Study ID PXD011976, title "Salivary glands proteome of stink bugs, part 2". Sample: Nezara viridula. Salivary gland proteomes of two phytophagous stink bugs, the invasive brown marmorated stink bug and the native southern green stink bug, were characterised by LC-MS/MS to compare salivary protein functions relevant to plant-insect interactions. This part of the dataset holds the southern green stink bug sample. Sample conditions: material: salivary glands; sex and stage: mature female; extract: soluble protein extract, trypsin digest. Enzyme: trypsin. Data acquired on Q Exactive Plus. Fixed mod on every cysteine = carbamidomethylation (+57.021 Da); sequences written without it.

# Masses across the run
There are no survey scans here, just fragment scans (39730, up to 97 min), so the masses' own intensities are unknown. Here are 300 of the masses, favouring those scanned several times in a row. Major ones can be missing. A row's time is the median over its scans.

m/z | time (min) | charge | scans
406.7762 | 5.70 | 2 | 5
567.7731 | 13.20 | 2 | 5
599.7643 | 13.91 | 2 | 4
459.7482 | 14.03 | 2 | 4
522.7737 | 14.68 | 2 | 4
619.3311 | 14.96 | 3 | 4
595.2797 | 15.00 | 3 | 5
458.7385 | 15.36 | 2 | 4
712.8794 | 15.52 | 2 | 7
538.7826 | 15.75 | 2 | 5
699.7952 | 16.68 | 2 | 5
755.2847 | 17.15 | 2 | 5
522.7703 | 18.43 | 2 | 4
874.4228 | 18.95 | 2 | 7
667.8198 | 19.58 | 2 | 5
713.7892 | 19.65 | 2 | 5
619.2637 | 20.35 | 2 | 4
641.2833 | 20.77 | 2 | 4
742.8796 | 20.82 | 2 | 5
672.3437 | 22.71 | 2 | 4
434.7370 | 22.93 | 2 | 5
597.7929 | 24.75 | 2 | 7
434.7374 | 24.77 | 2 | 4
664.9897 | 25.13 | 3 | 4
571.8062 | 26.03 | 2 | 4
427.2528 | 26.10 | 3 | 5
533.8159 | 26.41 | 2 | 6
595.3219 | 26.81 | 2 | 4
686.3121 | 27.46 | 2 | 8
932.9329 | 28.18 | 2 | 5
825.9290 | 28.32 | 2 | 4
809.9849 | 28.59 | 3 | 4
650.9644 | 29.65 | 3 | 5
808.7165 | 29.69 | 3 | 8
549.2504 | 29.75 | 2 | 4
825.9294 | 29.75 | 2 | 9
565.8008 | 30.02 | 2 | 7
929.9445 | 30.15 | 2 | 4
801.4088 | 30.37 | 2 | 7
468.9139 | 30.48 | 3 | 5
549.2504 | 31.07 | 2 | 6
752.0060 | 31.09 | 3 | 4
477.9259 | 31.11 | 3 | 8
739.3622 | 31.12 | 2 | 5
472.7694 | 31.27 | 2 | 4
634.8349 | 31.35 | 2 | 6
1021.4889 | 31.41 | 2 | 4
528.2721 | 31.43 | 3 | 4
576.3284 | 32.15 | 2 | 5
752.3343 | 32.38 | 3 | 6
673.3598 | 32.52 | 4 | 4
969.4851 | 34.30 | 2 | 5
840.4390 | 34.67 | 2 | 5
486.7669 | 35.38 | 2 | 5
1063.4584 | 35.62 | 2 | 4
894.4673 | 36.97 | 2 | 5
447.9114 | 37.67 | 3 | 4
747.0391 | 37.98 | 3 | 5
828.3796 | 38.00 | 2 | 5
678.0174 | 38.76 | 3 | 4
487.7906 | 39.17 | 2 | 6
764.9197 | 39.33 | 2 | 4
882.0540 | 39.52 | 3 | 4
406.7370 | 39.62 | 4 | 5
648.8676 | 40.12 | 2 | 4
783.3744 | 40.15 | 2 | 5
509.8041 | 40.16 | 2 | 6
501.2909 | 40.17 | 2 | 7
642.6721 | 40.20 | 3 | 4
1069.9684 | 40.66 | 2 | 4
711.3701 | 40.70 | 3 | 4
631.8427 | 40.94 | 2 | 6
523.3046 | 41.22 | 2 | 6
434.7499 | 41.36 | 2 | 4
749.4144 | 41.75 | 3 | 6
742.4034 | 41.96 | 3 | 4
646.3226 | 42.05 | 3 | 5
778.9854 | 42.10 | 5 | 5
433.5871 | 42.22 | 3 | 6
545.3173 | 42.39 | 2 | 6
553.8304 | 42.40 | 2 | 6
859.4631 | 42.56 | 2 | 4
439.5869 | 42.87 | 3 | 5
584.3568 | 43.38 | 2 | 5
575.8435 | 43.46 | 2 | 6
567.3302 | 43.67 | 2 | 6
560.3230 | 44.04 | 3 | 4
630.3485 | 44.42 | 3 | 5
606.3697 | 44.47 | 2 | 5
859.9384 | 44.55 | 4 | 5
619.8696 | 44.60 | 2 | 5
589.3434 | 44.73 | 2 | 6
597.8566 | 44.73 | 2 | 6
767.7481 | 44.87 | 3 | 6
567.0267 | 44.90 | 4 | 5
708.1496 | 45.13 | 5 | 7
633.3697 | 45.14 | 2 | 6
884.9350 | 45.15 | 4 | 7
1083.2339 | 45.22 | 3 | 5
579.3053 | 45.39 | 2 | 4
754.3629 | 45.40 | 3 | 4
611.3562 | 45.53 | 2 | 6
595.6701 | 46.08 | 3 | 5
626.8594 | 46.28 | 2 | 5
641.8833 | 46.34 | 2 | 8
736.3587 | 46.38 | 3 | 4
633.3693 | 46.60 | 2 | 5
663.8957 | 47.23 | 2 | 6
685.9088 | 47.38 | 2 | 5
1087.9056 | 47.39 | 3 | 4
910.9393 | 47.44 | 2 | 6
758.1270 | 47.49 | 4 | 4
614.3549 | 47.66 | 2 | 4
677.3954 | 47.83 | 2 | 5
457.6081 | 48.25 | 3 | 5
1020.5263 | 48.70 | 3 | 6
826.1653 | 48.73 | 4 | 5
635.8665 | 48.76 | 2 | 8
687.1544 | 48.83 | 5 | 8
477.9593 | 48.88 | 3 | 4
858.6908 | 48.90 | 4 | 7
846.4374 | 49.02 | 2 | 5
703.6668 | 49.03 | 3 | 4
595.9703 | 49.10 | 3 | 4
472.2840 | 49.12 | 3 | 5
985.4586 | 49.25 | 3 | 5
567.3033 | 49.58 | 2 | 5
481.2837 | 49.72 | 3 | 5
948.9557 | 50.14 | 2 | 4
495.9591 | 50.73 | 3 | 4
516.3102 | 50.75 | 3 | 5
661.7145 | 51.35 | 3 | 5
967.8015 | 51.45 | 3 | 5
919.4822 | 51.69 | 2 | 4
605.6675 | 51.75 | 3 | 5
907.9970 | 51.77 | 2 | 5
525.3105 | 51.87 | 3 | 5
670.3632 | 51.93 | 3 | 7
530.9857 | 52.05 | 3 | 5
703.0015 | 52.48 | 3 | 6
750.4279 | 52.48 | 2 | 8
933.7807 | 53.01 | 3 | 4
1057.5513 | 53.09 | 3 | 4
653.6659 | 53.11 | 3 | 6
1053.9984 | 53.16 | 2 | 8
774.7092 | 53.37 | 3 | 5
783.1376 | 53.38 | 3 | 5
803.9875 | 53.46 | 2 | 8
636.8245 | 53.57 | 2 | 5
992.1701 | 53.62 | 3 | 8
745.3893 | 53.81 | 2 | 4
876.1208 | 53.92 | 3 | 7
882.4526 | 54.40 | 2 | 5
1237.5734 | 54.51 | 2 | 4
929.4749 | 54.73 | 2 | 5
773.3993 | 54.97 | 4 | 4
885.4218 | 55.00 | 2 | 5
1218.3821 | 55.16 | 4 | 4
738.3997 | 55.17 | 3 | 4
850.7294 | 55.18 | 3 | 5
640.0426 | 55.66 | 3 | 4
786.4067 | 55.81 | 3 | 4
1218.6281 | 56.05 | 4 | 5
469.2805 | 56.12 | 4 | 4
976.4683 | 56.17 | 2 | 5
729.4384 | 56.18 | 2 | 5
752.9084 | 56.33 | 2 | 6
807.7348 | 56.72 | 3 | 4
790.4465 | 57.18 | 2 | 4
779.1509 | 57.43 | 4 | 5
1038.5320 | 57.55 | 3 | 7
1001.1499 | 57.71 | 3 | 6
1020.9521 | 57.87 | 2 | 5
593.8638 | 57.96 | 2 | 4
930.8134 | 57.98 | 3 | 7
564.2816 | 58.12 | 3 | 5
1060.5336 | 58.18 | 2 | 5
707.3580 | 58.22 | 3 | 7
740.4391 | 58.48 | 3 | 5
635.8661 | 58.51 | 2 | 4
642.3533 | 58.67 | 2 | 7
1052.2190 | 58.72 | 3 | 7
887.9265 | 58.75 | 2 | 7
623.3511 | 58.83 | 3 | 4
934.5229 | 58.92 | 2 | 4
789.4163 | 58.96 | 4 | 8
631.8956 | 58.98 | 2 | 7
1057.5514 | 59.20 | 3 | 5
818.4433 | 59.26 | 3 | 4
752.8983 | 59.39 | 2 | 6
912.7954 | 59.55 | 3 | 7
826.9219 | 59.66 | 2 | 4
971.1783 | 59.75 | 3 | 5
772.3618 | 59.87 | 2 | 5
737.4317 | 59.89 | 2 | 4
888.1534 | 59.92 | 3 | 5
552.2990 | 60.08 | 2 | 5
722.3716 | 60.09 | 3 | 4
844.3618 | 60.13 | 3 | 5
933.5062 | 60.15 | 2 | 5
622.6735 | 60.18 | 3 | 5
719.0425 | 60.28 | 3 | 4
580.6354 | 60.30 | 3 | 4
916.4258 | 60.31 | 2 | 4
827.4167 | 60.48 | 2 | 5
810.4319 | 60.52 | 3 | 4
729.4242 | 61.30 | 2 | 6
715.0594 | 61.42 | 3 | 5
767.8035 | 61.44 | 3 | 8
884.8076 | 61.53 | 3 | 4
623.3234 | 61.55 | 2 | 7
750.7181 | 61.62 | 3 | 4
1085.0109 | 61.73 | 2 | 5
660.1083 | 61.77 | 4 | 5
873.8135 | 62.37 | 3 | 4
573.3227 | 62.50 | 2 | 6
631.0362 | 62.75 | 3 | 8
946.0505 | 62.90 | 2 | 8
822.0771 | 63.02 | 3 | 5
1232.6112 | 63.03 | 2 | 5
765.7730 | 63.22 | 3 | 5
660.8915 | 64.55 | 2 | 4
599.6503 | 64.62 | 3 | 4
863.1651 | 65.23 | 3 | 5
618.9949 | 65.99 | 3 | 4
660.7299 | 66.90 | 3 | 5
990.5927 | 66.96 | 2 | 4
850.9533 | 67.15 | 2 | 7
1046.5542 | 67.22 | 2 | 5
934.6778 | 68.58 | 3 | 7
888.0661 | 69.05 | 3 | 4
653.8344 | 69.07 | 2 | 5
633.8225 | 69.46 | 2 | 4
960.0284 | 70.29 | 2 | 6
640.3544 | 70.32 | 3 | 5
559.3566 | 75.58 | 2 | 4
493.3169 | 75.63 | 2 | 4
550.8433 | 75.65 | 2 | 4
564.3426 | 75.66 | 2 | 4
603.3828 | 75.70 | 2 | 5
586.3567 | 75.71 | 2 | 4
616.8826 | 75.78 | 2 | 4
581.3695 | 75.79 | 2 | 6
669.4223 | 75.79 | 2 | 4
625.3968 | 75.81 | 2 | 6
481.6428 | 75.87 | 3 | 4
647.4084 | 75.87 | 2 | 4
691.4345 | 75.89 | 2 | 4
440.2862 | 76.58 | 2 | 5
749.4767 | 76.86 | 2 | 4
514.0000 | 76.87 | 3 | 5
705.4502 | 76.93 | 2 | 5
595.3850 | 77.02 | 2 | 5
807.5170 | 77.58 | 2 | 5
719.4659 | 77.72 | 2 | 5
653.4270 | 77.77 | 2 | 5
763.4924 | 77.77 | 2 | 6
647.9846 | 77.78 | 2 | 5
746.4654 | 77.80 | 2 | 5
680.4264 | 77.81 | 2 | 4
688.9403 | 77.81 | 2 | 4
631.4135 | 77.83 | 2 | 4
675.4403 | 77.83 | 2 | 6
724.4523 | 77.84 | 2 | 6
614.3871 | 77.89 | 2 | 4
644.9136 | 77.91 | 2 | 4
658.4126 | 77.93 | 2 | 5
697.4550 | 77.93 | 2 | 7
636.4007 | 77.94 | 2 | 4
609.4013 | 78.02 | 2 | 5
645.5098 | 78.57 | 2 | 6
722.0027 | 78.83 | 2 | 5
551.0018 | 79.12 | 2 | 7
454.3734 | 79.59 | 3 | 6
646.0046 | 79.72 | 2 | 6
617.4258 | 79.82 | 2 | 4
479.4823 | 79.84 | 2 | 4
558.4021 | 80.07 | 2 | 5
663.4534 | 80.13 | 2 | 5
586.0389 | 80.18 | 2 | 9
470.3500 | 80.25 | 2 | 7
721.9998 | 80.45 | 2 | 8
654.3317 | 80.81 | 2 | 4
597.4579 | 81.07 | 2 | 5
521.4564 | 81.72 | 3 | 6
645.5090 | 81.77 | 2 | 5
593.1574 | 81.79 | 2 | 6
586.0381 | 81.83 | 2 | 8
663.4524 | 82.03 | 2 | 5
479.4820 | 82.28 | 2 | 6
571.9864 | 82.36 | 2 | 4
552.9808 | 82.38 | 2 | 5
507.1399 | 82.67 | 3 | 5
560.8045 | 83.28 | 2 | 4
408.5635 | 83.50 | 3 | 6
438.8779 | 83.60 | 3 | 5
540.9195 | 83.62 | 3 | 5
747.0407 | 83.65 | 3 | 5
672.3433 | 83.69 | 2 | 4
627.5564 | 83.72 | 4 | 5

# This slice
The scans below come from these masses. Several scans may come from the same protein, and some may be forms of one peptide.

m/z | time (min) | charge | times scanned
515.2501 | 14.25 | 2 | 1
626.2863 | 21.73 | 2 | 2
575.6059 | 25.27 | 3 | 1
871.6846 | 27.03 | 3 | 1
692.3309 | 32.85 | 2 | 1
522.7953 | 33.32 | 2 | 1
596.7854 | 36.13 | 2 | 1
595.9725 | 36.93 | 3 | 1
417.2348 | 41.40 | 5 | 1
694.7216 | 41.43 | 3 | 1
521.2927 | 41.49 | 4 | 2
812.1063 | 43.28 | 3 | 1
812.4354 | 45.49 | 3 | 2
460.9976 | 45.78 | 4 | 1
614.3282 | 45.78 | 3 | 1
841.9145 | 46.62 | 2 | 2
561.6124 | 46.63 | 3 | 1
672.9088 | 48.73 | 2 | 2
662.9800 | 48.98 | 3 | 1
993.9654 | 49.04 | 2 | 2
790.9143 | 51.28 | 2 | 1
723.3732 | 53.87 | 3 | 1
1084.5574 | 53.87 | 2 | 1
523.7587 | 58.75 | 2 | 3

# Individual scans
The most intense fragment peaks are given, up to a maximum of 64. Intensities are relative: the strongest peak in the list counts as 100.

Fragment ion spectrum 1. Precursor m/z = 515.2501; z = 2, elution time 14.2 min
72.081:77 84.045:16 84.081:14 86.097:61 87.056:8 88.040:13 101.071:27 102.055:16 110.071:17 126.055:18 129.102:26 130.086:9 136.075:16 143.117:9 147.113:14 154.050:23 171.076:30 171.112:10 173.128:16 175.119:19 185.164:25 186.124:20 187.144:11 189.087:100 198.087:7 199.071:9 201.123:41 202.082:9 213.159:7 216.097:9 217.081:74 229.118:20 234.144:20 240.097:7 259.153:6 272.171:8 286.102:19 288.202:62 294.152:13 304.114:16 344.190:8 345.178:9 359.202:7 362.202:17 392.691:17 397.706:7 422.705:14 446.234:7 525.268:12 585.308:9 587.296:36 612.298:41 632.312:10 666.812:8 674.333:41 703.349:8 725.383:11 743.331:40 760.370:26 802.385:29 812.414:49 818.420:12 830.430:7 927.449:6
Leading candidate: SESLSYQSK isolated at M+1 - 99%
Fragment assignments: 84.05 = E-H2O immonium; 84.08 = K-NH3 immonium; 86.10 = L/I immonium; 101.07 = Q immonium; 102.06 = E immonium; 129.10 = y1-H2O; 130.09 = y1-NH3; 136.08 = Y immonium; 147.11 = y1; 189.09 = a2; 199.07 = b2-H2O; 217.08 = b2; 234.14 = y2; 286.10 = b3-H2O; 304.11 = b3; 344.19 = y3-H2O; 345.18 = y3-NH3; 362.20 = y3; 397.71 = y7-H2O++; 525.27 = y4; 612.30 = y5; 725.38 = y6; 812.41 = y7

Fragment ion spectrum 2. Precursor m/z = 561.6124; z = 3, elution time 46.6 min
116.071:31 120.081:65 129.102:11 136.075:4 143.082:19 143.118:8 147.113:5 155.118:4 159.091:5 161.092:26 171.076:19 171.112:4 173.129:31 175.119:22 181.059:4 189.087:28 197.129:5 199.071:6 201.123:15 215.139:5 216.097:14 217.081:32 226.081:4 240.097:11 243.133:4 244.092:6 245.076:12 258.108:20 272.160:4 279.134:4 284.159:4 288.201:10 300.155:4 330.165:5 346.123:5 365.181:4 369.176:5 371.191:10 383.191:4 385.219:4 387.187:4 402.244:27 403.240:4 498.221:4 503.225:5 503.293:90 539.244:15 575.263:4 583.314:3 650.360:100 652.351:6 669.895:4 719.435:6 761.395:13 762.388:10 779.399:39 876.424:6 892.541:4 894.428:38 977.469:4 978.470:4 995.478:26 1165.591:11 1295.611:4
Leading candidate: STSIEGLTDEFTNLR - 99%
Fragment assignments: 120.08 = F immonium; 143.12 = int GL-CO; 161.09 = a2; 171.08 = b2-H2O; 171.11 = int GL; 173.13 = int SI-CO; 175.12 = y1; 189.09 = b2; 197.13 = int LT-H2O; 199.07 = int TD-H2O; 201.12 = int SI; 215.14 = int LT; 216.10 = int TN; 217.08 = int TD; 243.13 = int IE; 245.08 = int DE; 258.11 = b3-H2O; 272.16 = int GLT; 288.20 = y2; 300.16 = int IEG; 330.17 = int SIE; 346.12 = int TDE; 371.19 = b4-H2O; 385.22 = y3-NH3; 387.19 = int SIEG; 402.24 = y3; 503.29 = y4; 575.26 = b6; 650.36 = y5; 761.40 = y6-H2O; 779.40 = y6; 876.42 = y7-H2O; 894.43 = y7; 977.47 = y8-H2O; 978.47 = y8-H2O 13C; 995.48 = y8; 1165.59 = y10

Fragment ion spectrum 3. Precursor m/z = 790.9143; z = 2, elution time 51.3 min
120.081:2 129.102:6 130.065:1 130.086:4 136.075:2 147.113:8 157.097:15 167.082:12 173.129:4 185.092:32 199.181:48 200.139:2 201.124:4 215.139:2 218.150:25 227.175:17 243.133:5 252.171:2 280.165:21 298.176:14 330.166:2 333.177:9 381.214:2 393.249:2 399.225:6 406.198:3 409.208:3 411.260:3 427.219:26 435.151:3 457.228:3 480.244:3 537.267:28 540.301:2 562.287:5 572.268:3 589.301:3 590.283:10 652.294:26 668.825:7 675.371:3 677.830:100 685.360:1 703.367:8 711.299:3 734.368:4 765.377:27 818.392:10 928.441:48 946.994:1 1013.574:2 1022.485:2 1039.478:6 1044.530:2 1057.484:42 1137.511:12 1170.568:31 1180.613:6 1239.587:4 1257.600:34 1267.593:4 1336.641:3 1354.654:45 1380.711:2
Leading candidate: LLPSLEYLDGFDAK - 99%
Fragment assignments: 120.08 = F immonium; 129.10 = y1-H2O; 130.09 = y1-NH3; 136.08 = Y immonium; 147.11 = y1; 157.10 = int PS-CO; 167.08 = int PS-H2O; 185.09 = int PS; 199.18 = a2; 200.14 = y2-H2O; 201.12 = y2-NH3; 215.14 = int LE-CO; 218.15 = y2; 227.18 = b2; 243.13 = int LE; 280.17 = int LPS-H2O; 298.18 = int LPS; 330.17 = int SLE; 333.18 = y3; 393.25 = b4-H2O; 406.20 = int LEY; 411.26 = b4; 427.22 = int PSLE; 435.15 = int DGFD; 480.24 = y4; 537.27 = y5; 590.28 = int PSLEY; 652.29 = y6; 668.83 = y12-H2O++; 677.83 = y12++; 703.37 = int PSLEYL; 734.37 = y13++; 765.38 = y7; 928.44 = y8; 1039.48 = y9-H2O; 1057.48 = y9; 1170.57 = y10; 1239.59 = y11-H2O; 1257.60 = y11; 1336.64 = y12-H2O; 1354.65 = y12

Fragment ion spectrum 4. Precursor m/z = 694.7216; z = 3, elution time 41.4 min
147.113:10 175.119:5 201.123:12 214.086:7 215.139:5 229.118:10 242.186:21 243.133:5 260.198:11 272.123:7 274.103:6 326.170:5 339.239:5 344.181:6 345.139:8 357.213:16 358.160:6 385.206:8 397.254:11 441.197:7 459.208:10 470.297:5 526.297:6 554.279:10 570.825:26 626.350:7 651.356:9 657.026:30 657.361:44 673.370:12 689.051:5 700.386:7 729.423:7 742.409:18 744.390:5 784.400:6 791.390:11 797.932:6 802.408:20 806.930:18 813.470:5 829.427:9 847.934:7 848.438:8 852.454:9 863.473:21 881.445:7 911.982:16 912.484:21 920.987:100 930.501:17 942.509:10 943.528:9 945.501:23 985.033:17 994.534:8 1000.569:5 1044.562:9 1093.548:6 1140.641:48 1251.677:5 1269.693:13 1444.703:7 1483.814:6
Leading candidate: IKDLETLEPLKEFEHLK - 99%
Fragment assignments: 147.11 = y1; 201.12 = int DL-CO; 215.14 = int TL; 229.12 = int DL; 242.19 = b2; 243.13 = int LE; 260.20 = y2; 326.17 = int LET-H2O; 339.24 = int PLK; 344.18 = int LET; 357.21 = b3; 358.16 = int DLE; 397.25 = y3; 459.21 = int DLET; 470.30 = b4; 526.30 = y4; 570.83 = y9++; 657.03 = y16+++; 657.36 = y16+++ 13C; 673.37 = y5; 689.05 = prec-NH3+++; 700.39 = b6; 742.41 = y12++; 744.39 = int PLKEFE; 784.40 = y6-H2O; 797.93 = y13-H2O++; 802.41 = y6; 806.93 = y13++; 813.47 = b7; 863.47 = y14++; 911.98 = b15++; 912.48 = y7-H2O; 920.99 = y15++; 930.50 = y7; 942.51 = b8; 985.03 = y16++; 1140.64 = y9; 1251.68 = y10-H2O; 1269.69 = y10; 1483.81 = y12

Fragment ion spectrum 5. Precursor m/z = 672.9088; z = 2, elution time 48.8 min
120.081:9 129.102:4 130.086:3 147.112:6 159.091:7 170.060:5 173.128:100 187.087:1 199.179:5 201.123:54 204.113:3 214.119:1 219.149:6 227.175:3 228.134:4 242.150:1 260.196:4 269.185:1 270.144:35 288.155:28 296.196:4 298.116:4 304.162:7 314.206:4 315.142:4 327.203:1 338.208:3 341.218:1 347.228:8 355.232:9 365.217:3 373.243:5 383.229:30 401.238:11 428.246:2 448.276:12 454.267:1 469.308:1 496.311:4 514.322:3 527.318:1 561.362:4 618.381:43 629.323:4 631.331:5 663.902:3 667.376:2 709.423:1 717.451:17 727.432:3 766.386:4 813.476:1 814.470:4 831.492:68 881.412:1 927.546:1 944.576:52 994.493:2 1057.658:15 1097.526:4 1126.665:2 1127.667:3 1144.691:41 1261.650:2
Leading candidate: SLSLINVGLTSLK - 99%
Fragment assignments: 129.10 = y1-H2O; 130.09 = y1-NH3; 147.11 = y1; 173.13 = a2; 199.18 = int LI-CO; 201.12 = b2; 214.12 = int NV; 227.18 = int LI; 228.13 = int IN; 260.20 = y2; 270.14 = b3-H2O; 288.16 = b3; 296.20 = int LSL-H2O; 314.21 = int LSL; 327.20 = int INV; 341.22 = int LIN; 347.23 = y3; 373.24 = a4; 383.23 = b4-H2O; 401.24 = b4; 428.25 = int SLIN; 448.28 = y4; 496.31 = b5-H2O; 514.32 = b5; 561.36 = y5; 618.38 = y6; 663.90 = prec-H2O++; 709.42 = b7-H2O; 717.45 = y7; 727.43 = b7; 813.48 = y8-H2O; 814.47 = y8-NH3; 831.49 = y8; 927.55 = y9-NH3; 944.58 = y9; 1057.66 = y10; 1127.67 = y11-NH3; 1144.69 = y11
Probable second peptide in the scan: WQLIDTPGILDHPLDER (3+), giving 304.16 = y2; 315.14 = b2; 629.32 = y5; 766.39 = y6; 881.41 = y7; 994.49 = y8; 1261.65 = y11

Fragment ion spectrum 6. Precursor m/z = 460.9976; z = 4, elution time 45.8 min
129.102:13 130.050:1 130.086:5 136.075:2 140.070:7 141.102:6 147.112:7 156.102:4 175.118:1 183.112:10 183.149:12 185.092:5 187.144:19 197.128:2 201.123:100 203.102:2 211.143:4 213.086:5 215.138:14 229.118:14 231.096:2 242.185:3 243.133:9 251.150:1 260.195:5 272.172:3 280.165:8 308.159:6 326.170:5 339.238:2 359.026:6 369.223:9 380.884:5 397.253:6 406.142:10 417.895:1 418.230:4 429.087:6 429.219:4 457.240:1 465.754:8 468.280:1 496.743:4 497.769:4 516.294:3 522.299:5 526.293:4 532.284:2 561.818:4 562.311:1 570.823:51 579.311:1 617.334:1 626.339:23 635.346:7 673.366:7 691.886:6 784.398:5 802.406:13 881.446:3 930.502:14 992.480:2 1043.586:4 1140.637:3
Relative to scan 4, the neutral mass is about 241.18 Da lighter. Recurring here: that scan's y2, y3, y4, y5, y6, y7, y9 and y9++. Shifted by that mass: that scan's b4 to 229.12 (b2 here).
Leading candidate: DLETLEPLKEFEHLK - 99%
Fragment assignments: 129.10 = y1-H2O; 130.09 = y1-NH3; 147.11 = y1; 183.15 = int PL-CO; 187.14 = int TL-CO; 197.13 = int TL-H2O; 201.12 = a2; 203.10 = int ET-CO; 211.14 = int PL; 213.09 = int ET-H2O; 215.14 = int TL; 229.12 = b2; 231.10 = int ET; 242.19 = y2-H2O; 243.13 = int LE; 251.15 = int HL; 260.20 = y2; 339.24 = int PLK; 380.88 = y9+++; 397.25 = y3; 457.24 = y7-NH3++; 465.75 = y7++; 468.28 = int EPLK; 522.30 = y8++; 526.29 = y4; 561.82 = y9-H2O++; 562.31 = y9-NH3++; 570.82 = y9++; 626.34 = y10-H2O++; 635.35 = y10++; 673.37 = y5; 691.89 = y11++; 784.40 = y6-H2O; 802.41 = y6; 930.50 = y7; 1043.59 = y8; 1140.64 = y9

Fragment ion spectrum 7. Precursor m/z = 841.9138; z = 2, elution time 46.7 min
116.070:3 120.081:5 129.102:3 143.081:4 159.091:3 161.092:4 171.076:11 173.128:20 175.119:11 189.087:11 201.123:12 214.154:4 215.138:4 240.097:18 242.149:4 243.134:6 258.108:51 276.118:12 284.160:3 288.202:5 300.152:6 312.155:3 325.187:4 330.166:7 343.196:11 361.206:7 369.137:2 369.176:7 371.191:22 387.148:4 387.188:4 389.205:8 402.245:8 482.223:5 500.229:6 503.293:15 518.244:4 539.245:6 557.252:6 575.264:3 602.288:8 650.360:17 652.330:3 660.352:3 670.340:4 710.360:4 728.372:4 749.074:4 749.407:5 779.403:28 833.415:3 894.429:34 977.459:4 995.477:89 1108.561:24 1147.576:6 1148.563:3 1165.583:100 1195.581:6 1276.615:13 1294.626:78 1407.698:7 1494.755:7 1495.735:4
The same neutral mass as scan 2, in a different charge state and at about the same time. Recurring here: scan 2's y2, y3, y4, y5, y6, y7, y8 and y10.
Leading candidate: STSIEGLTDEFTNLR - 99%
Fragment assignments: 120.08 = F immonium; 161.09 = a2; 171.08 = b2-H2O; 173.13 = int SI-CO; 175.12 = y1; 189.09 = b2; 201.12 = int SI; 215.14 = int LT; 243.13 = int IE; 258.11 = b3-H2O; 276.12 = b3; 288.20 = y2; 300.15 = int IEG; 312.16 = int SIE-H2O; 330.17 = int SIE; 361.21 = a4; 371.19 = b4-H2O; 387.19 = int SIEG; 389.21 = b4; 402.25 = y3; 500.23 = b5-H2O; 503.29 = y4; 518.24 = b5; 557.25 = b6-H2O; 575.26 = b6; 650.36 = y5; 670.34 = b7-H2O; 779.40 = y6; 894.43 = y7; 977.46 = y8-H2O; 995.48 = y8; 1108.56 = y9; 1147.58 = y10-H2O; 1148.56 = y10-NH3; 1165.58 = y10; 1276.62 = y11-H2O; 1294.63 = y11; 1407.70 = y12

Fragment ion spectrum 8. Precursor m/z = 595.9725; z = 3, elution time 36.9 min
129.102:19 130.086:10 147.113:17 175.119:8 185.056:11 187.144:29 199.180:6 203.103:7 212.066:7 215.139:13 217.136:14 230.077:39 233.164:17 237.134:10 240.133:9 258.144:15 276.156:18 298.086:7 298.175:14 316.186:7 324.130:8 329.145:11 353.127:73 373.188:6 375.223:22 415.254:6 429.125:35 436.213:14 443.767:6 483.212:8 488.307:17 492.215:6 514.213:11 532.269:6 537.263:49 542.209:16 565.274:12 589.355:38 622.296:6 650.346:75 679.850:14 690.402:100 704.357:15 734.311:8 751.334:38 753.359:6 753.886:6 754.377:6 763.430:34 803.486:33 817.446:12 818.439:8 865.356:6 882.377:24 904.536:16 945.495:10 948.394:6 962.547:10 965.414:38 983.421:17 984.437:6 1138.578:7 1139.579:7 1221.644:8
Leading candidate: DNVVHGEMTLTTLVEK - 99%
Fragment assignments: 129.10 = y1-H2O; 130.09 = y1-NH3; 147.11 = y1; 187.14 = int TL-CO; 203.10 = int TT; 212.07 = b2-H2O; 215.14 = int TL; 230.08 = b2; 237.13 = int VH; 258.14 = y2-H2O; 276.16 = y2; 298.18 = int TLT-H2O; 316.19 = int TLT; 324.13 = int HGE; 329.15 = b3; 375.22 = y3; 415.25 = int TTLV; 443.77 = y8-H2O++; 483.21 = b9-H2O++; 488.31 = y4; 492.22 = b9++; 565.27 = b5; 589.36 = y5; 622.30 = b6; 679.85 = y12++; 690.40 = y6; 734.31 = b7-NH3; 751.33 = b7; 803.49 = y7; 865.36 = b8-NH3; 882.38 = b8; 904.54 = y8; 965.41 = b9-H2O; 983.42 = b9; 1221.64 = y11

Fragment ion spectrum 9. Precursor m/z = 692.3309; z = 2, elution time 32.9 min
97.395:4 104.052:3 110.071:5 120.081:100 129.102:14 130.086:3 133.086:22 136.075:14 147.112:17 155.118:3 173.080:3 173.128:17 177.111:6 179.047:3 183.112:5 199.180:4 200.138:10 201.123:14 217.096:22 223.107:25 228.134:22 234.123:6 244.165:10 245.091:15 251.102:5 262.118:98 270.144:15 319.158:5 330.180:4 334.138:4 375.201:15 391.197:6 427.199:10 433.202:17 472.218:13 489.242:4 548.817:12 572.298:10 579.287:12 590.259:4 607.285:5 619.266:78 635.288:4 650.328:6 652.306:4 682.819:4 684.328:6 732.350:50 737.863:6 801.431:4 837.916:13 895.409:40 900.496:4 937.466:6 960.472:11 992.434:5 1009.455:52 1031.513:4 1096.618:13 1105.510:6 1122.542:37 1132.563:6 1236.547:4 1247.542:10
Leading candidate: FNLNYIGENGDK - 99%
Fragment assignments: 120.08 = F immonium; 129.10 = y1-H2O; 130.09 = y1-NH3; 136.08 = Y immonium; 147.11 = y1; 200.14 = int NL-CO; 228.13 = int NL; 234.12 = a2; 245.09 = b2-NH3; 262.12 = b2; 319.16 = y3; 375.20 = b3; 391.20 = int LNY; 433.20 = y4; 472.22 = b4-NH3; 489.24 = b4; 619.27 = y6; 652.31 = b5; 732.35 = y7; 895.41 = y8; 992.43 = y9-NH3; 1009.46 = y9

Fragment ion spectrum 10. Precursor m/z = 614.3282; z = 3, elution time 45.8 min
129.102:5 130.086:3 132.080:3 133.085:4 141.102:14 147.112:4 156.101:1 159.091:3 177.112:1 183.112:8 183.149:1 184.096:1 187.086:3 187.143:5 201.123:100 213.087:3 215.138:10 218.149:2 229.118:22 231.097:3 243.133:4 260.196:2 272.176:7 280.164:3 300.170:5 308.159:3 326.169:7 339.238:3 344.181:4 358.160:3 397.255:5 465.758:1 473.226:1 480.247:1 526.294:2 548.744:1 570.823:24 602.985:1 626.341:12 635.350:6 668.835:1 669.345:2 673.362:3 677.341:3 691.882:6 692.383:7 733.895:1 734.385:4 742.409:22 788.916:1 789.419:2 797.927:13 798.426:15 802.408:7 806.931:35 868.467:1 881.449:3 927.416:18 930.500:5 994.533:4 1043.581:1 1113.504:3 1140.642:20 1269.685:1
Same neutral mass as scan 6, in a different charge state and at about the same time. Shared peaks include that scan's y5, y6, y7, y7++, y8, y9, y9++ and y11++.
Leading candidate: DLETLEPLKEFEHLK - 99%
Fragment assignments: 129.10 = y1-H2O; 130.09 = y1-NH3; 147.11 = y1; 187.14 = int TL-CO; 201.12 = a2; 213.09 = int ET-H2O; 215.14 = int TL; 229.12 = b2; 231.10 = int ET; 243.13 = int LE; 260.20 = y2; 326.17 = int LET-H2O; 339.24 = int PLK; 344.18 = int LET; 358.16 = b3; 397.26 = y3; 465.76 = y7++; 473.23 = int ETLE; 526.29 = y4; 570.82 = y9++; 626.34 = y10-H2O++; 673.36 = y5; 691.88 = y11++; 692.38 = y11++ 13C; 733.90 = y12-NH3++; 742.41 = y12++; 797.93 = y13-H2O++; 798.43 = y13-H2O++ 13C; 802.41 = y6; 806.93 = y13++; 930.50 = y7; 1043.58 = y8; 1140.64 = y9; 1269.69 = y10

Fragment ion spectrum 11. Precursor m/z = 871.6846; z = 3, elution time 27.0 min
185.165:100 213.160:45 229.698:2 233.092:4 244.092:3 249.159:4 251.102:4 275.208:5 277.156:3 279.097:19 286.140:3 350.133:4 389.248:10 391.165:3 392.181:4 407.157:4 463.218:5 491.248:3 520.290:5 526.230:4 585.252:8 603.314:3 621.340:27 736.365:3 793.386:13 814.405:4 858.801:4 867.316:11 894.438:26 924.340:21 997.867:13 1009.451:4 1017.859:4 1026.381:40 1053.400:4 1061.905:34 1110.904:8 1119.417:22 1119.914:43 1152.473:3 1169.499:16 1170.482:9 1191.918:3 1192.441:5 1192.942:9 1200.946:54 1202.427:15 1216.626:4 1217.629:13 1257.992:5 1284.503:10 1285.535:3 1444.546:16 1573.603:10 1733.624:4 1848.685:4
Leading candidate: VLYDAGFNCECDCDTGDTMNKK - 99%
Fragment assignments: 185.17 = a2; 213.16 = b2; 244.09 = int DAG; 249.16 = int LY-CO; 251.10 = int YD-CO; 275.21 = y2; 277.16 = int LY; 279.10 = int YD; 350.13 = int YDA; 389.25 = y3; 392.18 = int LYD; 407.16 = int YDAG; 463.22 = int LYDA; 491.25 = b4; 520.29 = y4; 585.25 = y10++; 621.34 = y5; 736.37 = y6; 793.39 = y7; 858.80 = y14-NH3++; 867.32 = y14++; 894.44 = y8; 924.34 = y15++; 997.87 = y16++; 1009.45 = y9; 1017.86 = y17-NH3++; 1026.38 = y17++; 1053.40 = y18-NH3++; 1061.91 = y18++; 1110.90 = y19-NH3++; 1119.42 = y19++; 1119.91 = y19++ 13C; 1152.47 = b10-NH3; 1169.50 = b10; 1191.92 = y20-H2O++; 1192.44 = y20-NH3++; 1192.94 = y20-NH3++ 13C; 1200.95 = y20++; 1284.50 = y11; 1444.55 = b12; 1573.60 = y13; 1733.62 = y14

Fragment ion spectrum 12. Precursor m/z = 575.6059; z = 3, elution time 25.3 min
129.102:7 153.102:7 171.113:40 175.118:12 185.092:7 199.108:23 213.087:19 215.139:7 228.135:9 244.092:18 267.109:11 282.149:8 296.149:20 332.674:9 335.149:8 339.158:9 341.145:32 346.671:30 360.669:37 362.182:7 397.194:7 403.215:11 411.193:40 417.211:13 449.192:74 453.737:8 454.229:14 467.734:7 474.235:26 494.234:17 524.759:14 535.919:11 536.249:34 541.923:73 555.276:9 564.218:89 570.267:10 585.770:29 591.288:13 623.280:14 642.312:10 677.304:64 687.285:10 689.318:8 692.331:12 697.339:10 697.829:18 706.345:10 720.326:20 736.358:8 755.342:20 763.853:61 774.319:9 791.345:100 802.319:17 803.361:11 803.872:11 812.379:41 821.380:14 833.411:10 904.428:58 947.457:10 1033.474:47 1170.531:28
Leading candidate: TPDQIHELNLDNCR - 99%
Fragment assignments: 171.11 = a2; 175.12 = y1; 185.09 = int PD-CO; 199.11 = b2; 213.09 = int PD; 228.14 = int LN; 244.09 = int DQ; 267.11 = int HE; 335.15 = y2; 339.16 = y5++; 341.15 = int PDQ; 346.67 = b6++; 411.19 = b7++; 449.19 = y3; 454.23 = int PDQI; 467.73 = b8++; 494.23 = int DQIH; 524.76 = b9++; 541.92 = y13+++; 555.28 = b5; 564.22 = y4; 585.77 = y9++; 591.29 = int PDQIH; 642.31 = y10++; 677.30 = y5; 692.33 = b6; 697.34 = y11-H2O++; 697.83 = y11-NH3++; 706.35 = y11++; 720.33 = int PDQIHE; 755.34 = y12-NH3++; 763.85 = y12++; 774.32 = y6-NH3; 791.35 = y6; 803.36 = b7-H2O; 803.87 = y13-NH3++; 812.38 = y13++; 821.38 = b7; 904.43 = y7; 1033.47 = y8; 1170.53 = y9

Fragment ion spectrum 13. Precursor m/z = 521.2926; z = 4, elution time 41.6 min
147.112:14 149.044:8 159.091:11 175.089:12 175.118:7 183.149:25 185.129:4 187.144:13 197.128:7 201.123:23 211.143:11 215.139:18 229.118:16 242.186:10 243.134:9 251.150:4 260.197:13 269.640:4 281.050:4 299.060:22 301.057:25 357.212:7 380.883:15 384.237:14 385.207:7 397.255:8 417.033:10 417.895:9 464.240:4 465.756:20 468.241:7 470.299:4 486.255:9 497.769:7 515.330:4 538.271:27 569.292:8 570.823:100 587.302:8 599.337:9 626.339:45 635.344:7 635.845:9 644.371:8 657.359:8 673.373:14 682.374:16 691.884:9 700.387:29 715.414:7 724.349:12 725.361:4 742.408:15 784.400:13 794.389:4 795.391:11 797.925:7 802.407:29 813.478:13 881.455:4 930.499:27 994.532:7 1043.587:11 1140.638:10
Same neutral mass as scan 4, at another charge and at about the same time. Recurring here: that scan's y2, y3, y5, y6, y7, y9, y9++ and y12++.
Leading candidate: IKDLETLEPLKEFEHLK - 99%
Fragment assignments: 147.11 = y1; 183.15 = int PL-CO; 187.14 = int TL-CO; 197.13 = int TL-H2O; 201.12 = int DL-CO; 211.14 = int PL; 215.14 = int TL; 229.12 = int DL; 242.19 = b2; 243.13 = int LE; 251.15 = int HL; 260.20 = y2; 357.21 = b3; 380.88 = y9+++; 397.26 = y3; 465.76 = y7++; 470.30 = b4; 486.26 = int KDLE; 570.82 = y9++; 599.34 = b5; 626.34 = y10-H2O++; 635.34 = y10++; 635.85 = y10++ 13C; 673.37 = y5; 682.37 = b6-H2O; 691.88 = y11++; 700.39 = b6; 742.41 = y12++; 784.40 = y6-H2O; 797.93 = y13-H2O++; 802.41 = y6; 813.48 = b7; 930.50 = y7; 1043.59 = y8; 1140.64 = y9

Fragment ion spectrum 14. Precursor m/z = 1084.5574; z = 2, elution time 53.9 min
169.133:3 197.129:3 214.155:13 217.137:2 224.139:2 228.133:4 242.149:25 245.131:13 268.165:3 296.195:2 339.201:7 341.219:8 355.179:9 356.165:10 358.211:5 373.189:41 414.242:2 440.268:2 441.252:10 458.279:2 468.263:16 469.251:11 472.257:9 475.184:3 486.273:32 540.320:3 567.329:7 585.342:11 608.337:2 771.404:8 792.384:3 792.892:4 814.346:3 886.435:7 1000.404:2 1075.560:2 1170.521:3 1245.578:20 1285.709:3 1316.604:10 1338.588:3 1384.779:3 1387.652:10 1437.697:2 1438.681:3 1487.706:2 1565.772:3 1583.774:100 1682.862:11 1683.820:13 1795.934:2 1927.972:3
Leading candidate: QIMIVPVAAPFDDYAYQVK - 99%
Fragment assignments: 169.13 = int VP-CO; 197.13 = int VP; 214.16 = a2; 217.14 = int IM-CO; 224.14 = b2-H2O; 228.13 = int QV; 242.15 = b2; 245.13 = int IM; 268.17 = int PVA; 296.20 = int VPV; 339.20 = int PVAA; 355.18 = b3-H2O; 356.17 = b3-NH3; 373.19 = b3; 441.25 = int MIVP; 458.28 = a4; 468.26 = b4-H2O; 469.25 = b4-NH3; 475.18 = int PFDD; 486.27 = b4; 567.33 = b5-H2O; 585.34 = b5; 608.34 = y5; 771.40 = y6; 792.38 = y14++; 792.89 = y14++ 13C; 886.44 = y7; 1075.56 = prec-H2O++; 1245.58 = y10; 1316.60 = y11; 1387.65 = y12; 1565.77 = y14-H2O; 1583.77 = y14; 1682.86 = y15; 1795.93 = y16

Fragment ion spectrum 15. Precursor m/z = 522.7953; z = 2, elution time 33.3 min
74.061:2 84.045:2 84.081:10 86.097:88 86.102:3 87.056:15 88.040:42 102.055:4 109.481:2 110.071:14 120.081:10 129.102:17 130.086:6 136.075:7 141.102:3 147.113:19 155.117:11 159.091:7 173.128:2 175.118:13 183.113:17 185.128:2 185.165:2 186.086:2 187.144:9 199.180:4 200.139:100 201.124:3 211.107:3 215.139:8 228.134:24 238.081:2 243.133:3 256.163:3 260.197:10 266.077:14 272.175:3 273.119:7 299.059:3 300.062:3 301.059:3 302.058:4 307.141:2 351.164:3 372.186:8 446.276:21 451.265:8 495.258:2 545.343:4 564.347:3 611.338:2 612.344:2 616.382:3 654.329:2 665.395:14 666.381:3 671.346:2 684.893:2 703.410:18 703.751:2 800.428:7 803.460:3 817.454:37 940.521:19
Leading candidate: NLNSAVWLK - 99%
Fragment assignments: 84.08 = K-NH3 immonium; 86.10 = L/I immonium; 87.06 = a1; 129.10 = y1-H2O; 130.09 = y1-NH3; 147.11 = y1; 159.09 = W immonium; 200.14 = a2; 211.11 = b2-NH3; 228.13 = b2; 260.20 = y2; 273.12 = int NSA; 372.19 = int NSAV; 446.28 = y3; 545.34 = y4; 616.38 = y5; 703.41 = y6; 800.43 = y7-NH3; 817.45 = y7

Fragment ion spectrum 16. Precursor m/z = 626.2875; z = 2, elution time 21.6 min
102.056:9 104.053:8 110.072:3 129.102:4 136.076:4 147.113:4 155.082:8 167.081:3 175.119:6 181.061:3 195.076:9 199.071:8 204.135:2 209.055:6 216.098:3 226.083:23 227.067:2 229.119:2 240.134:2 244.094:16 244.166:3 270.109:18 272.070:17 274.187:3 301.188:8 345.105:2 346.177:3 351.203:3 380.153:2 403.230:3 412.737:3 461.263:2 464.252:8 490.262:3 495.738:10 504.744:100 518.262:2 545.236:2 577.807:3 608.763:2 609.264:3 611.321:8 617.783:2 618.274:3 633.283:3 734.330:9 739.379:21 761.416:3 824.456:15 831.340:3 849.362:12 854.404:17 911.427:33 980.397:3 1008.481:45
Leading candidate: ENPGDGAFYGPK - 99%
Fragment assignments: 102.06 = a1; 129.10 = y1-H2O; 136.08 = Y immonium; 147.11 = y1; 155.08 = int PG; 216.10 = a2; 226.08 = b2-H2O; 227.07 = b2-NH3; 244.09 = b2; 244.17 = y2; 270.11 = int PGD; 301.19 = y3; 380.15 = b4-H2O; 464.25 = y4; 495.74 = y10-H2O++; 504.74 = y10++; 545.24 = int PGDGAF; 611.32 = y5; 739.38 = y7; 854.40 = y8; 911.43 = y9; 1008.48 = y10

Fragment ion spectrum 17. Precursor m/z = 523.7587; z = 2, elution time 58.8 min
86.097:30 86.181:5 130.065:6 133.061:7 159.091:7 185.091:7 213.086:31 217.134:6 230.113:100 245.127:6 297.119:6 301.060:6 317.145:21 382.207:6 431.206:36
Leading candidate: WPFWISPN - 95%
Fragment assignments: 86.10 = L/I immonium; 133.06 = y1; 159.09 = W immonium; 185.09 = int SP; 213.09 = y2-NH3; 217.13 = int PF-CO; 230.11 = y2; 245.13 = int PF; 317.15 = y3; 431.21 = b3

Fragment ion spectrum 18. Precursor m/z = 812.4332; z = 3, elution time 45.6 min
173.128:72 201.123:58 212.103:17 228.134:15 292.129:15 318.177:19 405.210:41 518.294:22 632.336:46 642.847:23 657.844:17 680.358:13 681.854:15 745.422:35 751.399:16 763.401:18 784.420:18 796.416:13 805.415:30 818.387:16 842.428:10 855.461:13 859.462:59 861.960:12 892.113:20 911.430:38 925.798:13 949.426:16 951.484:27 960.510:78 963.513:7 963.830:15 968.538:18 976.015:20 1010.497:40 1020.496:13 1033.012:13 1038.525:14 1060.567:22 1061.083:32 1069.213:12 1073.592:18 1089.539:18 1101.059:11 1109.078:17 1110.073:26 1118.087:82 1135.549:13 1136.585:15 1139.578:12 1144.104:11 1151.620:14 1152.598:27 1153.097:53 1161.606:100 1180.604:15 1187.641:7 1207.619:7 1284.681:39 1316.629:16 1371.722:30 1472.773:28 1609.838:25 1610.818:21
Leading candidate: ISNGLN(+0.98)LLHTSPNLTNLNLSGNK - 55%; else ISN(+0.98)GLNLLHTSPNLTNLNLSGNK - 40%
These differ only in where the modification sits.
Fragment assignments, assuming the first: 173.13 = a2; 201.12 = b2; 212.10 = int PN; 228.13 = int NL; 318.18 = y3; 405.21 = y4; 518.29 = y5; 632.34 = y6; 642.85 = y12++; 681.85 = b13++; 745.42 = y7; 796.42 = y15-H2O++; 805.42 = y15++; 842.43 = y8-NH3; 859.46 = y8; 861.96 = y16++; 960.51 = y9; 963.51 = b9; 976.02 = y18++; 1073.59 = y10; 1109.08 = y21-H2O++; 1118.09 = y21++; 1136.59 = b22-NH3++; 1151.62 = b11; 1152.60 = y22-H2O++; 1153.10 = y22-NH3++; 1161.61 = y22++; 1187.64 = y11; 1284.68 = y12; 1371.72 = y13; 1472.77 = y14; 1609.84 = y15

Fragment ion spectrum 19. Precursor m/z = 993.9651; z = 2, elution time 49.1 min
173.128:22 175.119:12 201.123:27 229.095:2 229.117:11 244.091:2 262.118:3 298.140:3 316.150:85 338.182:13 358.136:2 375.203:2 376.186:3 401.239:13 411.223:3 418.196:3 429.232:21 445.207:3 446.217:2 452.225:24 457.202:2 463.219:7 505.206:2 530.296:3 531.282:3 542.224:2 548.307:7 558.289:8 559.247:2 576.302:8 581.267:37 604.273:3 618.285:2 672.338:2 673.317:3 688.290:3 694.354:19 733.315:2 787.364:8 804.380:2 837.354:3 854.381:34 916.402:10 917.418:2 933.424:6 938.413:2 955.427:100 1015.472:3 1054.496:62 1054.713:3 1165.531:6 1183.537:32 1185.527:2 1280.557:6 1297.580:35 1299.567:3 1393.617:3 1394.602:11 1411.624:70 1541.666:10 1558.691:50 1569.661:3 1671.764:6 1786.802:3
Leading candidate: SLDLFNNEVTCIENYR - 99%
Fragment assignments: 173.13 = a2; 175.12 = y1; 201.12 = b2; 229.12 = int LD; 244.09 = int NE; 262.12 = int FN; 298.14 = b3-H2O; 316.15 = b3; 338.18 = y2; 358.14 = int NNE; 375.20 = int LFN; 376.19 = int DLF; 401.24 = a4; 411.22 = b4-H2O; 429.23 = b4; 452.23 = y3; 457.20 = int NNEV; 505.21 = int FNNE; 548.31 = a5; 558.29 = b5-H2O; 576.30 = b5; 581.27 = y4; 672.34 = b6-H2O; 673.32 = b6-NH3; 694.35 = y5; 787.36 = b7-NH3; 804.38 = b7; 837.35 = y6-NH3; 854.38 = y6; 916.40 = b8-NH3; 933.42 = b8; 955.43 = y7; 1015.47 = b9-NH3; 1054.50 = y8; 1165.53 = y9-H2O; 1183.54 = y9; 1280.56 = y10-NH3; 1297.58 = y10; 1393.62 = y11-H2O; 1394.60 = y11-NH3; 1411.62 = y11; 1541.67 = y12-NH3; 1558.69 = y12; 1671.76 = y13; 1786.80 = y14

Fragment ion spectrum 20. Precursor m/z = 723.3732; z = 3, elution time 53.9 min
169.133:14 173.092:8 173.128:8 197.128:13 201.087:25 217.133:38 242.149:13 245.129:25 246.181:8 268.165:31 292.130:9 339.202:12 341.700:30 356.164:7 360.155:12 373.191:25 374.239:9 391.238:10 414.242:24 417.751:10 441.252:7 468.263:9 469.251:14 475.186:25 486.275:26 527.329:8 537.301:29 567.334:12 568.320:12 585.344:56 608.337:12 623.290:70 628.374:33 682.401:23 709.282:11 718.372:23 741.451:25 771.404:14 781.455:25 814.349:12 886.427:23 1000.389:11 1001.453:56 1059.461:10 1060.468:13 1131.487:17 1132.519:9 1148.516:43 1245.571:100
The same neutral mass as scan 14, in a different charge state and at about the same time. The peaks in common include scan 14's b2, b3, b4, b5, y5, y6, y7 and y10.
Leading candidate: QIMIVPVAAPFDDYAYQVK - 99%
Fragment assignments: 169.13 = int VP-CO; 197.13 = int VP; 242.15 = b2; 245.13 = int IM; 246.18 = y2; 268.17 = int PVA; 292.13 = int YQ; 339.20 = int PVAA; 356.16 = b3-NH3; 360.16 = int PFD; 373.19 = b3; 374.24 = y3; 441.25 = int MIVP; 468.26 = b4-H2O; 469.25 = b4-NH3; 486.28 = b4; 537.30 = y4; 567.33 = b5-H2O; 568.32 = b5-NH3; 585.34 = b5; 608.34 = y5; 623.29 = y10++; 682.40 = b6; 709.28 = int PFDDYA; 771.40 = y6; 781.46 = b7; 886.43 = y7; 1001.45 = y8; 1131.49 = y9-NH3; 1148.52 = y9; 1245.57 = y10

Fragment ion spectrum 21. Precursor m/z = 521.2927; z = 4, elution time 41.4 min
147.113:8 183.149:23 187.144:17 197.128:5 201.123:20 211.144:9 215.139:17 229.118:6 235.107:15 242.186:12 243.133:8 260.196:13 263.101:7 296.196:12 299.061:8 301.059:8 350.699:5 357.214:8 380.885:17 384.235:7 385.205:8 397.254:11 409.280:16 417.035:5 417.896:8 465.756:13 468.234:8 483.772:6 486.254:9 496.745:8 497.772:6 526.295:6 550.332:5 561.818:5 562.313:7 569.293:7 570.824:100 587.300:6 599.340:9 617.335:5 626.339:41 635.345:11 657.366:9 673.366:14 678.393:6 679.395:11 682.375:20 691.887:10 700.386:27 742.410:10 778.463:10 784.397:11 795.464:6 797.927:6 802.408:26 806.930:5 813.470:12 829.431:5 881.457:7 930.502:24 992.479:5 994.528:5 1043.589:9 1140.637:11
Same precursor as scan 13 and at about the same time. Shared peaks include that scan's y7++, y8, y9, y9++, y9+++, y10++, y11++ and y12++.
Leading candidate: IKDLETLEPLKEFEHLK - 99%
Fragment assignments: 147.11 = y1; 183.15 = int PL-CO; 187.14 = int TL-CO; 197.13 = int TL-H2O; 201.12 = int DL-CO; 211.14 = int PL; 215.14 = int TL; 229.12 = int DL; 242.19 = b2; 243.13 = int LE; 260.20 = y2; 350.70 = b6++; 357.21 = b3; 380.89 = y9+++; 397.25 = y3; 465.76 = y7++; 486.25 = int KDLE; 526.30 = y4; 561.82 = y9-H2O++; 562.31 = y9-NH3++; 570.82 = y9++; 599.34 = b5; 626.34 = y10-H2O++; 635.35 = y10++; 673.37 = y5; 682.38 = b6-H2O; 691.89 = y11++; 700.39 = b6; 742.41 = y12++; 784.40 = y6-H2O; 795.46 = b7-H2O; 797.93 = y13-H2O++; 802.41 = y6; 806.93 = y13++; 813.47 = b7; 930.50 = y7; 1043.59 = y8; 1140.64 = y9

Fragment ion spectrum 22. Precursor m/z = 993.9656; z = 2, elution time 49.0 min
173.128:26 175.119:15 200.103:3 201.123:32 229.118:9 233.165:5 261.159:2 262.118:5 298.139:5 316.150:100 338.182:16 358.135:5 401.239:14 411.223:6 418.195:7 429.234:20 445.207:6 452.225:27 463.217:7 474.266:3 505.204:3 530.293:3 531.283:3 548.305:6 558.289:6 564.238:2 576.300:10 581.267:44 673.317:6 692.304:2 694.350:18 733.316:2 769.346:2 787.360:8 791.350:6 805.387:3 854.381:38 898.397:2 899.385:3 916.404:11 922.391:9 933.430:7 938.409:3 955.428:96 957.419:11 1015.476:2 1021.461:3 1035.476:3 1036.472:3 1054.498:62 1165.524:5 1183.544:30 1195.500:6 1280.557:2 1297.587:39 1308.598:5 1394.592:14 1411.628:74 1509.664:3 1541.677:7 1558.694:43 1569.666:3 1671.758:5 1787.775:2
The same precursor as scan 19 and at about the same time. Shared peaks include scan 19's y5, y6, y7, y8, y9, y10, y11 and y12.
Leading candidate: SLDLFNNEVTCIENYR - 99%
Fragment assignments: 173.13 = a2; 175.12 = y1; 201.12 = b2; 229.12 = int LD; 233.17 = int LF-CO; 261.16 = int LF; 262.12 = int FN; 298.14 = b3-H2O; 316.15 = b3; 338.18 = y2; 358.14 = int NNE; 401.24 = a4; 411.22 = b4-H2O; 429.23 = b4; 452.23 = y3; 505.20 = int FNNE; 548.31 = a5; 558.29 = b5-H2O; 564.24 = y4-NH3; 576.30 = b5; 581.27 = y4; 673.32 = b6-NH3; 694.35 = y5; 787.36 = b7-NH3; 854.38 = y6; 916.40 = b8-NH3; 933.43 = b8; 938.41 = y7-NH3; 955.43 = y7; 1015.48 = b9-NH3; 1054.50 = y8; 1165.52 = y9-H2O; 1183.54 = y9; 1280.56 = y10-NH3; 1297.59 = y10; 1394.59 = y11-NH3; 1411.63 = y11; 1541.68 = y12-NH3; 1558.69 = y12

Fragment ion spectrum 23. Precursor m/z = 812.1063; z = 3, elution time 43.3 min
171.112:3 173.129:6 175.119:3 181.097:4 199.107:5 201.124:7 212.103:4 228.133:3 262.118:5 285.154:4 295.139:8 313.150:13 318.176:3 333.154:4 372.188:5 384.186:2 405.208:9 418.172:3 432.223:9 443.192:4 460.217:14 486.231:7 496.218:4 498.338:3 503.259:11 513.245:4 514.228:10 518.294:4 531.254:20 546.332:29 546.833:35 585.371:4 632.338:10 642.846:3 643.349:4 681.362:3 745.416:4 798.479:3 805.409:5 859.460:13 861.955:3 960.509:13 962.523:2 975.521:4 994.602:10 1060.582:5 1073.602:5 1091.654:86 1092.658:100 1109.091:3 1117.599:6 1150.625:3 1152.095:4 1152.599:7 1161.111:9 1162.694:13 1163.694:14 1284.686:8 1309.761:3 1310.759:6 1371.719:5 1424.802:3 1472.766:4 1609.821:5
Leading candidate: ISNGLNLLHTSPNLTNLNLSGNK - 99%
Fragment assignments: 173.13 = a2; 201.12 = b2; 285.15 = int NGL; 318.18 = y3; 372.19 = b4; 405.21 = y4; 518.29 = y5; 632.34 = y6; 642.85 = y12++; 643.35 = y12++ 13C; 681.36 = b13++; 745.42 = y7; 805.41 = y15++; 859.46 = y8; 861.96 = y16++; 960.51 = y9; 962.52 = b9; 975.52 = y18++; 1060.58 = y20++; 1073.60 = y10; 1109.09 = y21-NH3++; 1117.60 = y21++; 1150.63 = b11; 1152.10 = y22-H2O++; 1152.60 = y22-NH3++; 1161.11 = y22++; 1284.69 = y12; 1371.72 = y13; 1472.77 = y14; 1609.82 = y15
Probable second peptide in the scan: PTNFAPPVNVSPLIR (2+), giving 175.12 = y1; 199.11 = b2; 313.15 = b3; 460.22 = b4; 498.34 = y4; 531.25 = b5; 585.37 = y5; 798.48 = y7; 994.60 = y9; 1091.65 = y10; 1162.69 = y11; 1309.76 = y12

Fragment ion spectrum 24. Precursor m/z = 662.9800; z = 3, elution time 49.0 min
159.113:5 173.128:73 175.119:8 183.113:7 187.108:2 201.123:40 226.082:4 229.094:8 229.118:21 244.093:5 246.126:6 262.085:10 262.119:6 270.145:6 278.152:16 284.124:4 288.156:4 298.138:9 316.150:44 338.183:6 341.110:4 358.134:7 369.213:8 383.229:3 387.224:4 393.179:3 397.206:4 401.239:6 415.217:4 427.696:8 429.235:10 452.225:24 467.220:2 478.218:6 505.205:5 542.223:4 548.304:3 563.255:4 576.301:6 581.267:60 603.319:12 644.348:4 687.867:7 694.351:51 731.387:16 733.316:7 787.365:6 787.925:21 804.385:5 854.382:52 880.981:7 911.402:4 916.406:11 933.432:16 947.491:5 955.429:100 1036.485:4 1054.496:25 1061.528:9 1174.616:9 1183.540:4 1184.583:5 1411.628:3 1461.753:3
The same neutral mass as scan 22, at another charge and at about the same time. Recurring here: that scan's y3, y4, y5, y6, y7, y8, y9 and y11.
Leading candidate: SLDLFNNEVTCIENYR - 99%
Fragment assignments: 173.13 = a2; 175.12 = y1; 183.11 = b2-H2O; 201.12 = b2; 226.08 = int NE-H2O; 229.09 = int NN; 229.12 = int LD; 244.09 = int NE; 262.09 = int TC; 262.12 = int FN; 288.16 = a3; 298.14 = b3-H2O; 316.15 = b3; 338.18 = y2; 358.13 = int NNE; 401.24 = a4; 427.70 = y6++; 429.24 = b4; 452.23 = y3; 478.22 = y7++; 505.21 = int FNNE; 548.30 = a5; 563.26 = y4-H2O; 576.30 = b5; 581.27 = y4; 694.35 = y5; 787.37 = b7-NH3; 804.39 = b7; 854.38 = y6; 916.41 = b8-NH3; 933.43 = b8; 955.43 = y7; 1036.49 = y8-H2O; 1054.50 = y8; 1183.54 = y9; 1411.63 = y11

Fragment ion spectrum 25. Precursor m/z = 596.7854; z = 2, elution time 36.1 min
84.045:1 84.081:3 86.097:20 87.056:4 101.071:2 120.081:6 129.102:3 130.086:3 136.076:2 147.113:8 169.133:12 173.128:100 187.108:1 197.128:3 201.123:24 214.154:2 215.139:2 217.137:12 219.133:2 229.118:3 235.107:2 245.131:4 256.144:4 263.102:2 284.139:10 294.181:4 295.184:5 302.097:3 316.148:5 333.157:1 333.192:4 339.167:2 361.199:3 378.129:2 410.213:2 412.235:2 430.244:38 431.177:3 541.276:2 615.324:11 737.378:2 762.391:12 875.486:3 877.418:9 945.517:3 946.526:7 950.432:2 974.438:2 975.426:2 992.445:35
Leading candidate: SLDDFGQPWK - 99%
Fragment assignments: 84.05 = Q-NH3 immonium; 84.08 = K-NH3 immonium; 86.10 = L/I immonium; 101.07 = Q immonium; 120.08 = F immonium; 129.10 = y1-H2O; 130.09 = y1-NH3; 147.11 = y1; 173.13 = a2; 201.12 = b2; 229.12 = int LD; 235.11 = int DF-CO; 256.14 = int PW-CO; 263.10 = int DF; 284.14 = int PW; 316.15 = b3; 333.16 = int FGQ; 333.19 = y2; 378.13 = int DDF; 412.24 = y3-H2O; 430.24 = y3; 431.18 = b4; 541.28 = y4-NH3; 615.32 = y5; 762.39 = y6; 877.42 = y7; 974.44 = y8-H2O; 975.43 = y8-NH3; 992.45 = y8

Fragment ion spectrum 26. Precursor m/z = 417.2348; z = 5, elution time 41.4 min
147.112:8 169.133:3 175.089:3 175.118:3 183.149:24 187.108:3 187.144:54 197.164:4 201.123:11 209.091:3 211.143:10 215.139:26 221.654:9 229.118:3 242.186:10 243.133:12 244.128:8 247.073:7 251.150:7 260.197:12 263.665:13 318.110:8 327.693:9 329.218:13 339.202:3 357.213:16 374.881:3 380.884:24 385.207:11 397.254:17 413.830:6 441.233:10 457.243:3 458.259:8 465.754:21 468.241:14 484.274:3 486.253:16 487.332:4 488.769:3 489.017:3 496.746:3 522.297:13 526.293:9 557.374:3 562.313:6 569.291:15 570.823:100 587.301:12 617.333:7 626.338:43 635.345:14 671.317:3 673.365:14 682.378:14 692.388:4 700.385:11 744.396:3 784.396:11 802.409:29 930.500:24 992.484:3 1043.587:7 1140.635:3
Same neutral mass as scan 13, in a different charge state and at about the same time. Shared peaks include scan 13's y6, y7, y7++, y8, y9, y9++, y9+++ and y10++.
Leading candidate: IKDLETLEPLKEFEHLK - 99%
Fragment assignments: 147.11 = y1; 183.15 = int PL-CO; 187.14 = int TL-CO; 201.12 = int DL-CO; 211.14 = int PL; 215.14 = int TL; 229.12 = int DL; 242.19 = b2; 243.13 = int LE; 244.13 = int KD; 251.15 = int HL; 260.20 = y2; 329.22 = a3; 339.20 = b3-H2O; 357.21 = b3; 380.88 = y9+++; 397.25 = y3; 413.83 = prec-NH3^5; 441.23 = int TLEP; 457.24 = y7-NH3++; 465.75 = y7++; 486.25 = int KDLE; 522.30 = y8++; 526.29 = y4; 562.31 = y9-NH3++; 570.82 = y9++; 626.34 = y10-H2O++; 635.35 = y10++; 673.37 = y5; 682.38 = b6-H2O; 700.39 = b6; 744.40 = int PLKEFE; 784.40 = y6-H2O; 802.41 = y6; 930.50 = y7; 1043.59 = y8; 1140.64 = y9

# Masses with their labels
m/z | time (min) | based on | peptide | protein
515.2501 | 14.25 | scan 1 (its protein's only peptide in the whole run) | SESLSYQSK isolated at M+1 | Longin domain-containing protein (A0A9P0MLE8) (rests on one peptide)
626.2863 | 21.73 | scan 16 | ENPGDGAFYGPK | threonine--tRNA ligase (A0A9P0HIP2)
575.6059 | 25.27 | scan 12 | TPDQIHELNLDNCR | Acidic leucine-rich nuclear phosphoprotein 32 family member A (A0A9P0HT45)
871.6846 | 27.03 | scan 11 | VLYDAGFNCECDCDTGDTMNKK | threonine--tRNA ligase (A0A9P0HIP2)
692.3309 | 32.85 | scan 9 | FNLNYIGENGDK | threonine--tRNA ligase (A0A9P0HIP2)
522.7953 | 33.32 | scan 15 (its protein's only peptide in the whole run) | NLNSAVWLK | Longin domain-containing protein (A0A9P0MLE8) (rests on one peptide)
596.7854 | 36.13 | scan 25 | SLDDFGQPWK | threonine--tRNA ligase (A0A9P0HIP2)
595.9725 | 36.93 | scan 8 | DNVVHGEMTLTTLVEK | threonine--tRNA ligase (A0A9P0HIP2)
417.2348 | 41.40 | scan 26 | IKDLETLEPLKEFEHLK | Acidic leucine-rich nuclear phosphoprotein 32 family member A (A0A9P0HT45)
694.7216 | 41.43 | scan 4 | IKDLETLEPLKEFEHLK | Acidic leucine-rich nuclear phosphoprotein 32 family member A (A0A9P0HT45)
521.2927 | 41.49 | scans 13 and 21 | IKDLETLEPLKEFEHLK | Acidic leucine-rich nuclear phosphoprotein 32 family member A (A0A9P0HT45)
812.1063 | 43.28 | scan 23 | ISNGLNLLHTSPNLTNLNLSGNK | Acidic leucine-rich nuclear phosphoprotein 32 family member A (A0A9P0HT45)
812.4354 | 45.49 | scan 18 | ISNGLN(+0.98)LLHTSPNLTNLNLSGNK (site uncertain) | Acidic leucine-rich nuclear phosphoprotein 32 family member A (A0A9P0HT45)
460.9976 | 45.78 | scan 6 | DLETLEPLKEFEHLK | Acidic leucine-rich nuclear phosphoprotein 32 family member A (A0A9P0HT45)
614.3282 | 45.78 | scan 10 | DLETLEPLKEFEHLK | Acidic leucine-rich nuclear phosphoprotein 32 family member A (A0A9P0HT45)
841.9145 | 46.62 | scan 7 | STSIEGLTDEFTNLR | Acidic leucine-rich nuclear phosphoprotein 32 family member A (A0A9P0HT45)
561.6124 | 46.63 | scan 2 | STSIEGLTDEFTNLR | Acidic leucine-rich nuclear phosphoprotein 32 family member A (A0A9P0HT45)
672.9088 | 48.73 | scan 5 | SLSLINVGLTSLK | Acidic leucine-rich nuclear phosphoprotein 32 family member A (A0A9P0HT45)
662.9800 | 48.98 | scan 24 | SLDLFNNEVTCIENYR | Acidic leucine-rich nuclear phosphoprotein 32 family member A (A0A9P0HT45)
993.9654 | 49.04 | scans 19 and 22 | SLDLFNNEVTCIENYR | Acidic leucine-rich nuclear phosphoprotein 32 family member A (A0A9P0HT45)
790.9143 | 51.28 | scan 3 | LLPSLEYLDGFDAK | Acidic leucine-rich nuclear phosphoprotein 32 family member A (A0A9P0HT45)
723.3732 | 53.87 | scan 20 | QIMIVPVAAPFDDYAYQVK | threonine--tRNA ligase (A0A9P0HIP2)
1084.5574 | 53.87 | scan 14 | QIMIVPVAAPFDDYAYQVK | threonine--tRNA ligase (A0A9P0HIP2)
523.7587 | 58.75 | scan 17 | WPFWISPN | threonine--tRNA ligase (A0A9P0HIP2)

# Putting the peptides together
- Scans 1 and 15: 2 peptides of Longin domain-containing protein (NEZAVI_LOCUS5958, A0A9P0MLE8). These scans cover residues 13-21 and 175-183 of its 200 residues.
- Scans 2, 3, 4, 5, 6, 7, 10, 12, 13, 18, 19, 21, 22, 23, 24 and 26: 8 peptides of Acidic leucine-rich nuclear phosphoprotein 32 family member A (NEZAVI_LOCUS15345, A0A9P0HT45). These scans cover residues 13-54, 72-127 and 133-146 of its 255 residues.
- Scans 8, 9, 11, 14, 16, 17, 20 and 25: 7 peptides of threonine--tRNA ligase (NEZAVI_LOCUS11481, A0A9P0HIP2). These scans cover residues 580-601, 629-640, 669-695, 697-718 and 749-764 of its 780 residues.